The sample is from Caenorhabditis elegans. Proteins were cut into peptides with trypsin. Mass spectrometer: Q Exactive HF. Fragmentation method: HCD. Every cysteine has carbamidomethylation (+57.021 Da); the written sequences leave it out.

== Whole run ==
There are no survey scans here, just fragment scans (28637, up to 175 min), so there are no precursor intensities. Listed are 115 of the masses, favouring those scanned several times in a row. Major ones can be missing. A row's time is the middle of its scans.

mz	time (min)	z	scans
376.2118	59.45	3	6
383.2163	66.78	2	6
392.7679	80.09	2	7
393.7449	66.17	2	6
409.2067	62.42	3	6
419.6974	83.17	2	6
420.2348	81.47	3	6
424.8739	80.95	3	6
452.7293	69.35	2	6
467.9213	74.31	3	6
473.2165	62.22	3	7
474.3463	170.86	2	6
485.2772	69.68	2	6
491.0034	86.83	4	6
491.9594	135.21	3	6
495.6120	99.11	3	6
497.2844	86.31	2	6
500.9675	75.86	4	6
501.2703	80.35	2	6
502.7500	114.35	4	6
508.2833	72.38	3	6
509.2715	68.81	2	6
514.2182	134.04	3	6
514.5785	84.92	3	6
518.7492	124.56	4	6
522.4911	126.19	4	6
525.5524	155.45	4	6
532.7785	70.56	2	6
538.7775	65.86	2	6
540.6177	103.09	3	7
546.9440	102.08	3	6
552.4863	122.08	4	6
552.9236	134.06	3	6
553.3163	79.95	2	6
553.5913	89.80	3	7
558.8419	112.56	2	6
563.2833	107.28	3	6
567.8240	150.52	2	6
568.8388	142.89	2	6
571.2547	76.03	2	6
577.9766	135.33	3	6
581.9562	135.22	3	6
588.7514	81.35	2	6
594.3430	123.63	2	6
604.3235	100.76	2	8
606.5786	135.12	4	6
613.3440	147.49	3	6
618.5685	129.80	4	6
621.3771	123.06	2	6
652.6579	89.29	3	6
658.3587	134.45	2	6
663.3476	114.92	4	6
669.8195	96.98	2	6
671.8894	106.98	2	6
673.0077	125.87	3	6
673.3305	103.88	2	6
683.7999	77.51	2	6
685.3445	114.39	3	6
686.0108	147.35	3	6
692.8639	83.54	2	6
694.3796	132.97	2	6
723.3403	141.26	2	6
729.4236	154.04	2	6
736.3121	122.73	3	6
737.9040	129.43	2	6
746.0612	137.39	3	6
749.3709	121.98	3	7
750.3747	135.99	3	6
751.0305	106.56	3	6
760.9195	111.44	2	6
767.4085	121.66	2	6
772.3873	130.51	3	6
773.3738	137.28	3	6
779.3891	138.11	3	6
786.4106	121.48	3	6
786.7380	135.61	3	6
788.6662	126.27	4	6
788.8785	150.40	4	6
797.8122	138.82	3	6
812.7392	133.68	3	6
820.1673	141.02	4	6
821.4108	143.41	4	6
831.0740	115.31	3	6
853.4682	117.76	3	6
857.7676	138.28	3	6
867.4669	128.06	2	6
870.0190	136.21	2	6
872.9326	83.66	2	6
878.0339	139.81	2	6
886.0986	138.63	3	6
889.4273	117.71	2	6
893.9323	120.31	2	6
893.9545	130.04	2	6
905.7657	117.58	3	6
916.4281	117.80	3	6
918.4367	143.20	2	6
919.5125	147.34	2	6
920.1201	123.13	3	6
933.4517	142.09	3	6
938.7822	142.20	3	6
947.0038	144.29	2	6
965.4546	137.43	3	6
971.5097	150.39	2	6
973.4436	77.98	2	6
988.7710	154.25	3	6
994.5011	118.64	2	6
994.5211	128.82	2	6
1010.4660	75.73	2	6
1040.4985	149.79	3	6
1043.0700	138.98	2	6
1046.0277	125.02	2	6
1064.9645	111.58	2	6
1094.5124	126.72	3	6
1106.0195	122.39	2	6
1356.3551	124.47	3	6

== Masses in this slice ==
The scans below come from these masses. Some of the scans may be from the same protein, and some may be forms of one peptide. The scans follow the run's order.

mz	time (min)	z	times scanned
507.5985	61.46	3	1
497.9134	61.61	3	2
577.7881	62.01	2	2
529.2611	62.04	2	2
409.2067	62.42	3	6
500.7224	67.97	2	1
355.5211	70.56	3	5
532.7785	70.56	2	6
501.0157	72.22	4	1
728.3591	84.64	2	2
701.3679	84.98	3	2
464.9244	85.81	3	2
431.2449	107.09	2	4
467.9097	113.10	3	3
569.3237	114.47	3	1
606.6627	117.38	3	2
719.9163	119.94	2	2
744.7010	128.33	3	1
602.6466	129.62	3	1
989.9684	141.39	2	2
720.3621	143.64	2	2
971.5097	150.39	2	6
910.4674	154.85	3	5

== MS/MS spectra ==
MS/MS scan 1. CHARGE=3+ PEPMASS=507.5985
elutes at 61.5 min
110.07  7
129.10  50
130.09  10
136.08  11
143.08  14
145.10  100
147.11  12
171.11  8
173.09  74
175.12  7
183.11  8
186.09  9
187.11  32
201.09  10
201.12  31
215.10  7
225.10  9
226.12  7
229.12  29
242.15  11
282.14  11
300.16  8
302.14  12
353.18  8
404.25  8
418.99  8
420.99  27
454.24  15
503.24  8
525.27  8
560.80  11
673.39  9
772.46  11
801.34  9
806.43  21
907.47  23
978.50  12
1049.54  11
Ranking:
- TAEVAAATSDTVKEK (prob. 0.99)
From: Uncharacterized protein F13E6.1 (F13E6.1, P55326)
Fragment ions:
ion	m/z
y1-H2O	129.10
y1-NH3	130.09
internal-AA	143.08
a2	145.10
y1	147.11
internal-VA	171.11
b2	173.09
internal-TV-H2O	183.11
internal-AE	201.09
internal-TV	201.12
internal-EV	229.12
internal-VAA	242.15
internal-AEV-H2O	282.14
internal-AEV	300.16
b3	302.14
y3	404.25
y8^2	454.24
y10^2	525.27
y11^2	560.80
y7	806.43
y8	907.47
y9	978.50
y10	1049.54

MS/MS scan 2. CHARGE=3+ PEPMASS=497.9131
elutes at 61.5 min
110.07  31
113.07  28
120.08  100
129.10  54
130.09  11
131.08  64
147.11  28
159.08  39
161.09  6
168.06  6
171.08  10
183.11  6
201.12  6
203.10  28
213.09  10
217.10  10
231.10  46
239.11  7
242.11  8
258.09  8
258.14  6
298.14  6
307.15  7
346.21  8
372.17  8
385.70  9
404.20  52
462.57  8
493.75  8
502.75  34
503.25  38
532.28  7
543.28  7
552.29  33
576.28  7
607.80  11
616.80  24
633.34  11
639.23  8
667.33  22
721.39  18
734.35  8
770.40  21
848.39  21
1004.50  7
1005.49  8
Ranking:
- ASTEVSFHTKPCK (prob. 0.99)
From: Probable pyruvate dehydrogenase E1 component subunit alpha, mitochondrial (pdha-1, P52899)
Fragment ions:
ion	m/z
immonium H	110.07
immonium F	120.08
y1-H2O	129.10
y1-NH3	130.09
a2	131.08
y1	147.11
b2	159.08
internal-TE-CO	203.10
internal-TE-H2O	213.09
internal-TE	231.10
internal-HT	239.11
b3-H2O	242.11
internal-PC	258.09
y2	307.15
internal-SFH	372.17
y6^2	385.70
y3	404.20
y8-H2O^2	493.75
y8^2	502.75
y8^2+i	503.25
y9-H2O^2	543.28
y9^2	552.29
y10-H2O^2	607.80
y10^2	616.80
y5	633.34
y11^2	667.33
y6	770.40
y8	1004.50

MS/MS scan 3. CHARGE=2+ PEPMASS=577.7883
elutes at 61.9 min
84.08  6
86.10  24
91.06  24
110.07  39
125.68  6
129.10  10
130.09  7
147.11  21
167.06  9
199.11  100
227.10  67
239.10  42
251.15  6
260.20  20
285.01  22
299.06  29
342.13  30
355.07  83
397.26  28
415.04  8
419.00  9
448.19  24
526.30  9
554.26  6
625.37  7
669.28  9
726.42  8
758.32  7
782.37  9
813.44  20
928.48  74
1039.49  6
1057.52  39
Ranking:
- PEDSTVEHIK (prob. 0.99)
From: Methylcrotonoyl-CoA carboxylase subunit alpha, mitochondrial (mccc-1, O45430)
Fragment ions:
ion	m/z
immonium K-NH3	84.08
immonium L/I	86.10
immonium H	110.07
y1-H2O	129.10
y1-NH3	130.09
y1	147.11
a2	199.11
b2	227.10
internal-HI	251.15
y2	260.20
b3	342.13
y3	397.26
b8^2	448.19
y4	526.30
y5	625.37
y6	726.42
b7	758.32
y7	813.44
y8	928.48
y9	1057.52

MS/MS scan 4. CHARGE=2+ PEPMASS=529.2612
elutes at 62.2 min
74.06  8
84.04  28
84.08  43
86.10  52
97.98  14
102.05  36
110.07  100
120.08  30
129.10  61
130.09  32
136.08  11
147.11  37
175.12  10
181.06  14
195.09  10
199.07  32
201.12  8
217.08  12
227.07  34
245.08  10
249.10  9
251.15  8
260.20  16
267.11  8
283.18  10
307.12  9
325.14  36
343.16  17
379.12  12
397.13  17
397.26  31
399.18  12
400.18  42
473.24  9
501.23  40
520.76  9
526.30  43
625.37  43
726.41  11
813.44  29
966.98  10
Relative to scan 3, this peptide measures about 97.05 Da lighter. The peaks in common include that scan's y1, y2, y3, y4, y5, y6 and y7. Moved by the same mass: that scan's b3 to 245.08 (b2 here).
Ranking:
- EDSTVEHIK (prob. 0.99)
From: Methylcrotonoyl-CoA carboxylase subunit alpha, mitochondrial (mccc-1, O45430)
Fragment ions:
ion	m/z
immonium T	74.06
immonium E-H2O	84.04
immonium K-NH3	84.08
immonium L/I	86.10
a1	102.05
immonium H	110.07
y1-H2O	129.10
y1-NH3	130.09
y1	147.11
internal-TV	201.12
a2	217.08
b2-H2O	227.07
b2	245.08
internal-EH-H2O	249.10
internal-HI	251.15
y2	260.20
internal-EH	267.11
y3	397.26
p-NH3^2	520.76
y4	526.30
y5	625.37
y6	726.41
y7	813.44

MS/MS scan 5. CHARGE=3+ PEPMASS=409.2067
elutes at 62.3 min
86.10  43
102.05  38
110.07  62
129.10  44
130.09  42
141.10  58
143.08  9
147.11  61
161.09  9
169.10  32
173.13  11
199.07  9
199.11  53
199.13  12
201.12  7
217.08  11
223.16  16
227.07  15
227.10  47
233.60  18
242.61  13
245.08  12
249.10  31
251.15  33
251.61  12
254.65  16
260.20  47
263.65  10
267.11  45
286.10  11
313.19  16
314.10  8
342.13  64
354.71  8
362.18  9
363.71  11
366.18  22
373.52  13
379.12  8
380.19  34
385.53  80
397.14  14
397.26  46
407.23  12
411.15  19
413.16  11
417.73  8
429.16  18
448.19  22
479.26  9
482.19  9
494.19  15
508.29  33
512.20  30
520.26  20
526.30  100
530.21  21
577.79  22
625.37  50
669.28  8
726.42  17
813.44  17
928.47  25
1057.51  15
Relative to scan 3, this peptide measures about 71.04 Da heavier. Shared peaks include that scan's y2, y3, y4, y5, y6, y7, y8 and y9. Moved by the same mass: scan 3's b3 to 413.16 (b4 here).
Ranking:
- APEDSTVEHIK (prob. 0.99)
From: Methylcrotonoyl-CoA carboxylase subunit alpha, mitochondrial (mccc-1, O45430)
Fragment ions:
ion	m/z
immonium L/I	86.10
immonium E	102.05
immonium H	110.07
y1-H2O	129.10
y1-NH3	130.09
a2	141.10
y1	147.11
b2	169.10
internal-TV-CO	173.13
internal-PE-CO	199.11
y3^2	199.13
internal-TV	201.12
internal-ED-CO	217.08
internal-HI-CO	223.16
internal-ED-H2O	227.07
internal-PE	227.10
internal-ED	245.08
internal-EH-H2O	249.10
internal-HI	251.15
y4-H2O^2	254.65
y2	260.20
y4^2	263.65
internal-EH	267.11
y5^2	313.19
internal-PED	342.13
y6-H2O^2	354.71
internal-EHI-H2O	362.18
y6^2	363.71
internal-VEH	366.18
internal-EHI	380.19
y10^3	385.53
y3	397.26
y7^2	407.23
b4	413.16
internal-PEDS	429.16
internal-VEHI	479.26
b5-H2O	482.19
y4-H2O	508.29
y9-H2O^2	520.26
y4	526.30
internal-PEDST	530.21
y10^2	577.79
y5	625.37
y6	726.42
y7	813.44
y8	928.47
y9	1057.51

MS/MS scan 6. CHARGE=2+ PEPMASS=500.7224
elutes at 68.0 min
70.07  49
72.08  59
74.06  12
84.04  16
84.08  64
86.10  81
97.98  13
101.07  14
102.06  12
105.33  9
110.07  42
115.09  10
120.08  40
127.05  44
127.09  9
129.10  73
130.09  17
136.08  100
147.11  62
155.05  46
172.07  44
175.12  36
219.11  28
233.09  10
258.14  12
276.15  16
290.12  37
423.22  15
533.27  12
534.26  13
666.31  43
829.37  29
Ranking:
- GNYDQFEK (prob. 0.99)
From: ABC transporter domain-containing protein (abcf-3, Q20306)
Fragment ions:
ion	m/z
immonium E-H2O	84.04
immonium K-NH3	84.08
immonium Q	101.07
immonium E	102.06
immonium F	120.08
y1-H2O	129.10
y1-NH3	130.09
immonium Y	136.08
y1	147.11
b2-NH3	155.05
b2	172.07
y2-H2O	258.14
y2	276.15
y3	423.22
y4-H2O	533.27
y4-NH3	534.26
y5	666.31
y6	829.37

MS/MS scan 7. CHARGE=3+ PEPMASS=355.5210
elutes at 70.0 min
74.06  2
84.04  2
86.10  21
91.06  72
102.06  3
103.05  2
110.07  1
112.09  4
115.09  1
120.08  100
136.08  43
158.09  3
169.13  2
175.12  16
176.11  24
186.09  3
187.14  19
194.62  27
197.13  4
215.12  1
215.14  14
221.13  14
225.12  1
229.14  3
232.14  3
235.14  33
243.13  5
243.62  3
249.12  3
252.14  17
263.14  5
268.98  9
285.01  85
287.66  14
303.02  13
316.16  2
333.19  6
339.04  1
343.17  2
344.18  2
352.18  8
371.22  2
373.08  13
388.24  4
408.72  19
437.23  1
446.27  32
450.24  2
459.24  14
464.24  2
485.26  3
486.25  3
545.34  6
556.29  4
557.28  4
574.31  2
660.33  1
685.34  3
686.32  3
Ranking:
- FTLEAN[+0.9840]GRR (prob. 0.99)
From: Methylcrotonoyl-CoA carboxylase subunit alpha, mitochondrial (mccc-1, O45430)
Fragment ions:
ion	m/z
immonium T	74.06
immonium E-H2O	84.04
immonium L/I	86.10
immonium E	102.06
immonium R-NH3	112.09
immonium F	120.08
y1-NH3	158.09
y1	175.12
y3^2	194.62
a2	221.13
y4-NH3^2	243.62
b2	249.12
y4^2	252.14
y5^2	287.66
y6-H2O^2	343.17
internal-TLE	344.18
y6^2	352.18
y3-NH3	371.22
y3	388.24
y7^2	408.72
y8-H2O^2	450.24
y8^2	459.24
y4-H2O	485.26
y4-NH3	486.25
y5-NH3	557.28
y5	574.31
y6-H2O	685.34
y6-NH3	686.32

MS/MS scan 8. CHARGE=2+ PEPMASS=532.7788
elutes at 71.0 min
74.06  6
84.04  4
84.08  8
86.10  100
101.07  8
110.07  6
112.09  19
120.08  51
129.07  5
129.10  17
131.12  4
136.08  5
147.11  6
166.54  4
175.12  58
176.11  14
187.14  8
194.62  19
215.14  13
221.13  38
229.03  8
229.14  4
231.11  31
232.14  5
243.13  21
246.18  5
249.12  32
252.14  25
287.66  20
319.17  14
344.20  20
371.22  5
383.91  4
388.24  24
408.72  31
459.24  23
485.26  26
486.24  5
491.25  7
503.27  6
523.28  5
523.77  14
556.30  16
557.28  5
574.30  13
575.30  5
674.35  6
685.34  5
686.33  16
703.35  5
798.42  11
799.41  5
The same neutral mass as scan 7, at another charge. Recurring here: scan 7's b2, y1, y3, y4^2, y5, y5^2, y7^2 and y8^2.
Ranking:
- FTLEAN[+0.9840]GRR (prob. 0.99)
From: Methylcrotonoyl-CoA carboxylase subunit alpha, mitochondrial (mccc-1, O45430)
Fragment ions:
ion	m/z
immonium T	74.06
immonium E-H2O	84.04
immonium L/I	86.10
immonium R-NH3	112.09
immonium F	120.08
y1	175.12
internal-TL-CO	187.14
internal-TL	215.14
a2	221.13
b2-H2O	231.11
internal-LE	243.13
b2	249.12
y4^2	252.14
y5^2	287.66
b3-H2O	344.20
y3-NH3	371.22
y3	388.24
y7^2	408.72
y8^2	459.24
y4-H2O	485.26
y4-NH3	486.24
b4	491.25
y4	503.27
p-H2O^2	523.77
y5-NH3	557.28
y5	574.30
y6-H2O	685.34
y6-NH3	686.33
y6	703.35
y7-H2O	798.42
y7-NH3	799.41

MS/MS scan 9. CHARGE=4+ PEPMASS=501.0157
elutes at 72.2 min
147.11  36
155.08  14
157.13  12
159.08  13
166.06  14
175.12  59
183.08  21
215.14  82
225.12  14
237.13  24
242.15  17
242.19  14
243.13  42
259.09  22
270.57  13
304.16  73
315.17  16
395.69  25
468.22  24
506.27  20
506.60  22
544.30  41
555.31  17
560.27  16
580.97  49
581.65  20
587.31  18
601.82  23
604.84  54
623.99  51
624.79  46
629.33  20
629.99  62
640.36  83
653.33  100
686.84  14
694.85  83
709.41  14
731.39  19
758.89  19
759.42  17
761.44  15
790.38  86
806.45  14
Ranking:
- IEELKGEGNKLHFQGSSK (prob. 0.99)
From: Co-chaperone protein daf-41 (daf-41, Q23280)
Fragment ions:
ion	m/z
y1	147.11
a2	215.14
b2-H2O	225.12
internal-LK	242.19
b2	243.13
internal-EE	259.09
internal-KGE	315.17
y7^2	395.69
y5	506.27
y11^2	601.82
y17^3	629.99
y6	653.33
y13^2	694.85
y14^2	758.89
y7	790.38

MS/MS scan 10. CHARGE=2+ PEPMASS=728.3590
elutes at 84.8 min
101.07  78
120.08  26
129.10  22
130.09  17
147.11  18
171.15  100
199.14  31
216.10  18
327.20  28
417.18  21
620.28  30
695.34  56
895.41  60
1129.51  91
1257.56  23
Ranking:
- VVQSFAETGQFDK (prob. 0.90)
From: Probable clathrin heavy chain 1 (chc-1, P34574)
Fragment ions:
ion	m/z
immonium Q	101.07
immonium F	120.08
y1-H2O	129.10
y1-NH3	130.09
y1	147.11
a2	171.15
b2	199.14
internal-QS	216.10
b3	327.20
y11-H2O^2	620.28
y6	695.34
y8	895.41
y10	1129.51
y11	1257.56

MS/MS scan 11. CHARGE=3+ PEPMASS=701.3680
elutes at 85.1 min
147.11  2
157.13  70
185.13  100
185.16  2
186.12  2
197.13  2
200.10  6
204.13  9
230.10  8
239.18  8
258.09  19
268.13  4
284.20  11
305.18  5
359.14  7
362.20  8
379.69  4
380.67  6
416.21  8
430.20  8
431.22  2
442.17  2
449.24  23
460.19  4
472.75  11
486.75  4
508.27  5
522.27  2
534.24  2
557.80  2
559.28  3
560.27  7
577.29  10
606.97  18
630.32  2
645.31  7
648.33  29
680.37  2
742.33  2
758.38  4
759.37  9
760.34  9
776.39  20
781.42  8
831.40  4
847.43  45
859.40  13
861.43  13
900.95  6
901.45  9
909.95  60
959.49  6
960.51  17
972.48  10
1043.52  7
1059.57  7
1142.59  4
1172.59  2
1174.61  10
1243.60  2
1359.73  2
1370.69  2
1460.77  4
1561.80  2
Ranking:
- AIVPCTTGKDVIAQAQSGTGK (prob. 0.99)
From: Eukaryotic initiation factor 4A (inf-1, P27639)
Fragment ions:
ion	m/z
y1	147.11
a2	157.13
b2	185.13
y2-H2O	186.12
internal-VP	197.13
internal-AQ	200.10
y2	204.13
internal-PC-CO	230.10
internal-PC	258.09
b3	284.20
y3	305.18
internal-PCT	359.14
y4	362.20
y8-H2O^2	379.69
y5-H2O	431.22
y5	449.24
internal-PCTT	460.19
b10^2	522.27
y6-H2O	559.28
y6-NH3	560.27
y6	577.29
y18^3	606.97
y7-H2O	630.32
y7	648.33
y14^2	680.37
y8-H2O	758.38
y8-NH3	759.37
y8	776.39
y16^2	781.42
y9	847.43
y17^2	861.43
y18-H2O^2	900.95
y18-NH3^2	901.45
y18^2	909.95
y19^2	959.49
y10	960.51
b10	1043.52
y11	1059.57
b11	1142.59
y12	1174.61
y14	1359.73
y15	1460.77
y16	1561.80

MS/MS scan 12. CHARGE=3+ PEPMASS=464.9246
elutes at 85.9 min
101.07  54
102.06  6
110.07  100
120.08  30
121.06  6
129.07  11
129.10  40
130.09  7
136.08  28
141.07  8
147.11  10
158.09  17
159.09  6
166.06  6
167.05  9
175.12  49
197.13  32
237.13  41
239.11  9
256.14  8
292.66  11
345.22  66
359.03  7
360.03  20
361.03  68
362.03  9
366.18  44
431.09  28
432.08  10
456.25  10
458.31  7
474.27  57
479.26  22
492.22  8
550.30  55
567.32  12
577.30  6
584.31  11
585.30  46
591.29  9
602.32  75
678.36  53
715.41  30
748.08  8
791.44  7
Ranking:
- VHELAQIQEGLR (prob. 0.99)
From: AIP3 domain-containing protein (C14F11.4, B3WFT8)
Fragment ions:
ion	m/z
immonium Q	101.07
immonium E	102.06
immonium H	110.07
y1-NH3	158.09
y1	175.12
b2	237.13
y5-H2O^2	292.66
y3	345.22
b3	366.18
y4-H2O	456.25
y4	474.27
b4	479.26
b5	550.30
y5-H2O	584.31
y5-NH3	585.30
y5	602.32
b6	678.36
y6	715.41
b7	791.44

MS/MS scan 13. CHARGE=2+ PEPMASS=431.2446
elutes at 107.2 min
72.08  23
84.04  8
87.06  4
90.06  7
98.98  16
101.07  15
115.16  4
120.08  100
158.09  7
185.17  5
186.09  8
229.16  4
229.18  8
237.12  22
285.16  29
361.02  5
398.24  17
Ranking:
- NAVLVQFA (prob. 0.99)
From: Methylcrotonoyl-CoA carboxylase subunit alpha, mitochondrial (mccc-1, O45430)
Fragment ions:
ion	m/z
immonium V	72.08
immonium Q-NH3	84.04
a1	87.06
y1	90.06
immonium Q	101.07
immonium F	120.08
a2	158.09
b2	186.09
y2	237.12
b3	285.16
b4	398.24

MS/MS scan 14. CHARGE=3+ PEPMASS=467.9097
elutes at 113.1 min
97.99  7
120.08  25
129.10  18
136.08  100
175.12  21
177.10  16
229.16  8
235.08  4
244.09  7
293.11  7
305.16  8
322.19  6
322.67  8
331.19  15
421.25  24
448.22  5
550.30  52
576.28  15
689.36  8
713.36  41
Ranking:
- GFKDQIYEVFR (prob. 0.99)
From: Eukaryotic initiation factor 4A (inf-1, P27639)
Fragment ions:
ion	m/z
immonium F	120.08
immonium Y	136.08
y1	175.12
a2	177.10
internal-DQ	244.09
internal-YE	293.11
y2-NH3	305.16
y2	322.19
y3	421.25
b4	448.22
y4	550.30
b5	576.28
b6	689.36
y5	713.36

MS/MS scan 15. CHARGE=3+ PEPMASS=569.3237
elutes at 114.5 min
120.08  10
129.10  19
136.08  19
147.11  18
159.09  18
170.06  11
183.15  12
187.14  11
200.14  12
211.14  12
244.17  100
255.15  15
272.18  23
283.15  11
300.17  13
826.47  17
Ranking:
- WLEPLLQPIKEDPK (prob. 0.90)
From: Probable N-acetylgalactosaminyltransferase 8 (gly-8, O45293)
Fragment ions:
ion	m/z
y1-H2O	129.10
y1	147.11
immonium W	159.09
internal-PL-CO	183.15
internal-PL	211.14
y2	244.17
a2	272.18
b2	300.17
y7	826.47

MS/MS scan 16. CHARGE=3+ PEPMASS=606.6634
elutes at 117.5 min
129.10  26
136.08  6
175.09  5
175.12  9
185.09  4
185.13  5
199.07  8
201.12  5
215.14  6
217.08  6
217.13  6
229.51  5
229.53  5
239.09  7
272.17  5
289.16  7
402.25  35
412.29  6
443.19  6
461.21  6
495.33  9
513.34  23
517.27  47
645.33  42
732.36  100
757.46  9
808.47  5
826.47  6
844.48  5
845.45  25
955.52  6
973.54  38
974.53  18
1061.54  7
Ranking:
- KLGLTPFSELSQDINR (prob. 0.99)
From: Uncharacterized protein F13E6.1 (F13E6.1, P55326)
Fragment ions:
ion	m/z
y1	175.12
internal-SE-H2O	199.07
internal-LS	201.12
internal-LT	215.14
internal-SE	217.08
y2	289.16
y3	402.25
b4	412.29
b5-H2O	495.33
b5	513.34
y4	517.27
y5	645.33
y6	732.36
b7	757.46
b8-H2O	826.47
b8	844.48
y7	845.45
b9-H2O	955.52
b9	973.54
y9	1061.54

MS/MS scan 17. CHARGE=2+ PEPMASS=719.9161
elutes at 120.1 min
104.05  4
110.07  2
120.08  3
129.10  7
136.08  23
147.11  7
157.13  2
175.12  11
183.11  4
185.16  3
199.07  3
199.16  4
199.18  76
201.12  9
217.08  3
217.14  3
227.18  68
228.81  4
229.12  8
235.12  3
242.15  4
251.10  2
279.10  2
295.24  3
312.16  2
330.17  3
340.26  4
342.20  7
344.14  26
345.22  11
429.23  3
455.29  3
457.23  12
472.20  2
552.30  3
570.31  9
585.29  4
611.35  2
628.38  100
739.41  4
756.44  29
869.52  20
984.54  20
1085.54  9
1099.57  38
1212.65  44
Ranking:
- LLLDDLQPSVGLR (prob. 0.99)
From: ABC transporter domain-containing protein (abcf-3, Q20306)
Fragment ions:
ion	m/z
y1	175.12
a2	199.18
internal-LD-CO	201.12
b2	227.18
internal-LD	229.12
internal-LQ	242.15
b3	340.26
internal-LLD	342.20
internal-LDD	344.14
y3	345.22
b4	455.29
internal-LLDD	457.23
internal-DDLQ	472.20
b5-H2O	552.30
b5	570.31
y6-NH3	611.35
y6	628.38
y7-NH3	739.41
y7	756.44
y8	869.52
y9	984.54
y10	1099.57
y11	1212.65

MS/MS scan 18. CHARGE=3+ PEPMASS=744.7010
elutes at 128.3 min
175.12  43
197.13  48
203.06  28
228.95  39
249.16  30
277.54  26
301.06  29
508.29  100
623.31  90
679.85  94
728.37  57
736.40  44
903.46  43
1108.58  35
Ranking:
- [-17.0265]-QLSDGNYIHLEDKLDGYLR (prob. 0.90)
From: AIP3 domain-containing protein (C14F11.4, B3WFT8)
Fragment ions:
ion	m/z
y1	175.12
a2	197.13
internal-SD	203.06
y4	508.29
y5	623.31
y11^2	679.85
y6	736.40
y15^2	903.46
y9	1108.58

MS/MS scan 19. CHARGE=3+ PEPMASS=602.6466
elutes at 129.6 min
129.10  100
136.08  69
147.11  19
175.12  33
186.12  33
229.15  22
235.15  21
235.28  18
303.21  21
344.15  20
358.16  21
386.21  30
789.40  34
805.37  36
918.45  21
Ranking:
- GKFDIDELVEEVEKR (prob. 0.90)
From: Probable clathrin heavy chain 1 (chc-1, P34574)
Fragment ions:
ion	m/z
y1	175.12
b2	186.12
y2	303.21
internal-DID	344.15
internal-IDE	358.16
y6-H2O^2	386.21
y6	789.40
b7	805.37
b8	918.45

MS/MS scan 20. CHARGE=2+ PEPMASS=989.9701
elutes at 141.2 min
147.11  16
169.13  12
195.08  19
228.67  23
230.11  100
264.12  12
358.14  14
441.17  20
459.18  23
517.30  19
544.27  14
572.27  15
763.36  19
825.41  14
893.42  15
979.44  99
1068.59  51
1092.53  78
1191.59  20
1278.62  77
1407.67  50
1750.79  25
Ranking:
- TQNDLESVISEMDQLEK (prob. 0.99)
From: Phosphoglucomutase-2 (pgm-2, O45934)
Fragment ions:
ion	m/z
y1	147.11
b2	230.11
internal-QND	358.14
b4-H2O	441.17
b4	459.18
y4	517.30
a5	544.27
b5	572.27
y6	763.36
y8	979.44
y9	1092.53
y10	1191.59
y11	1278.62
y12	1407.67

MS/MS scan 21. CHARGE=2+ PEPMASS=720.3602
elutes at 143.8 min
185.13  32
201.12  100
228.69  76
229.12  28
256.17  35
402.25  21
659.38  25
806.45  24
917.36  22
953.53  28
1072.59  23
Ranking:
- DLEEFFSAVGAVR (prob. 0.90)
From: RRM domain-containing protein (rbm-39, Q9N368)
Fragment ions:
ion	m/z
a2	201.12
b2	229.12
y4	402.25
y7	659.38
y8	806.45
y9	953.53

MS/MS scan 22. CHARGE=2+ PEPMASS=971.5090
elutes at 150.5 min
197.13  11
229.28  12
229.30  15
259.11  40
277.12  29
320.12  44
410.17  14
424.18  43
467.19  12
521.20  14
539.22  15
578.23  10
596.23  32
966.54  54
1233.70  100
Ranking:
- [+42.0106]-SFFDGIPVAPPIEVFHK (prob. 0.90)
From: Aspartate aminotransferase, cytoplasmic (got-1.2, Q22067)
Fragment ions:
ion	m/z
internal-PV	197.13
b2-H2O	259.11
b2	277.12
internal-FDG	320.12
internal-FFD	410.17
b3	424.18
internal-FFDG	467.19
b4-H2O	521.20
b4	539.22
b5-H2O	578.23
b5	596.23
y8	966.54
y11	1233.70

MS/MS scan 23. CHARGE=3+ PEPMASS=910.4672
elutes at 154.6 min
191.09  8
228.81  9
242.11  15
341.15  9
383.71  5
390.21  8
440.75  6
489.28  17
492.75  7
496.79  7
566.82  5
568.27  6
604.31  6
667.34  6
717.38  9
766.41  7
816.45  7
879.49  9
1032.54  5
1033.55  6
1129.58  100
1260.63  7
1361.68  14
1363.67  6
Ranking:
- SMPQDVQVVLLSATMPSEVLDVTNR (prob. 0.90)
From: Eukaryotic initiation factor 4A (inf-1, P27639)
Fragment ions:
ion	m/z
a2	191.09
internal-PQD	341.15
y3	390.21
y4	489.28
y5	604.31
internal-PQDVQV	667.34
y6	717.38
y7	816.45
y9	1032.54
y10	1129.58
y11	1260.63
y12	1361.68

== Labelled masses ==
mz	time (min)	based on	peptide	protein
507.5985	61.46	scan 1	TAEVAAATSDTVKEK	F13E6.1
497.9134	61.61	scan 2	ASTEVSFHTKPCK	pdha-1
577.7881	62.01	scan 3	PEDSTVEHIK	mccc-1
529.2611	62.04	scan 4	EDSTVEHIK	mccc-1
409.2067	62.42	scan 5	APEDSTVEHIK	mccc-1
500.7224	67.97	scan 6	GNYDQFEK	abcf-3
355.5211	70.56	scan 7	FTLEAN[+0.9840]GRR	mccc-1
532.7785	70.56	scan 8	FTLEAN[+0.9840]GRR	mccc-1
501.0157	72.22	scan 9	IEELKGEGNKLHFQGSSK	daf-41
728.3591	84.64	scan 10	VVQSFAETGQFDK	chc-1
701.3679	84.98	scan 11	AIVPCTTGKDVIAQAQSGTGK	inf-1
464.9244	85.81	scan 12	VHELAQIQEGLR	C14F11.4
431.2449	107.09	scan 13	NAVLVQFA	mccc-1
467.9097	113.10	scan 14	GFKDQIYEVFR	inf-1
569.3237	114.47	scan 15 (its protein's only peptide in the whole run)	WLEPLLQPIKEDPK	gly-8 (rests on one peptide)
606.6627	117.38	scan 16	KLGLTPFSELSQDINR	F13E6.1
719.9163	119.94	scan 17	LLLDDLQPSVGLR	abcf-3
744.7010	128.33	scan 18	[-17.0265]-QLSDGNYIHLEDKLDGYLR	C14F11.4
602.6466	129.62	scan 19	GKFDIDELVEEVEKR	chc-1
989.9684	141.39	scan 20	TQNDLESVISEMDQLEK	pgm-2
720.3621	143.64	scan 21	DLEEFFSAVGAVR	rbm-39
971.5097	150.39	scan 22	[+42.0106]-SFFDGIPVAPPIEVFHK	got-1.2
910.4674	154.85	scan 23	SMPQDVQVVLLSATMPSEVLDVTNR	inf-1

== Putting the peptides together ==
- Scans 1 and 16: 2 peptides of Uncharacterized protein F13E6.1 (F13E6.1, P55326). These scans cover residues 95-110 and 124-138 of its 195 residues.
- Scans 3, 4, 5, 7, 8 and 13: 5 peptides of Methylcrotonoyl-CoA carboxylase subunit alpha, mitochondrial (mccc-1, O45430). These scans cover residues 554-562, 644-654 and 664-671 of its 671 residues.
- Scans 6 and 17: 2 peptides of ABC transporter domain-containing protein (abcf-3, Q20306). These scans cover residues 412-419 and 542-554 of its 712 residues.
- Scans 10 and 19: 2 peptides of Probable clathrin heavy chain 1 (chc-1, P34574). These scans cover residues 486-498 and 840-854 of its 1681 residues.
- Scans 11, 14 and 23: 3 peptides of Eukaryotic initiation factor 4A (inf-1, P27639). These scans cover residues 59-79 and 187-222 of its 402 residues.
- Scans 12 and 18: 2 peptides of AIP3 domain-containing protein (C14F11.4, B3WFT8). These scans cover residues 140-151 and 187-205 of its 384 residues.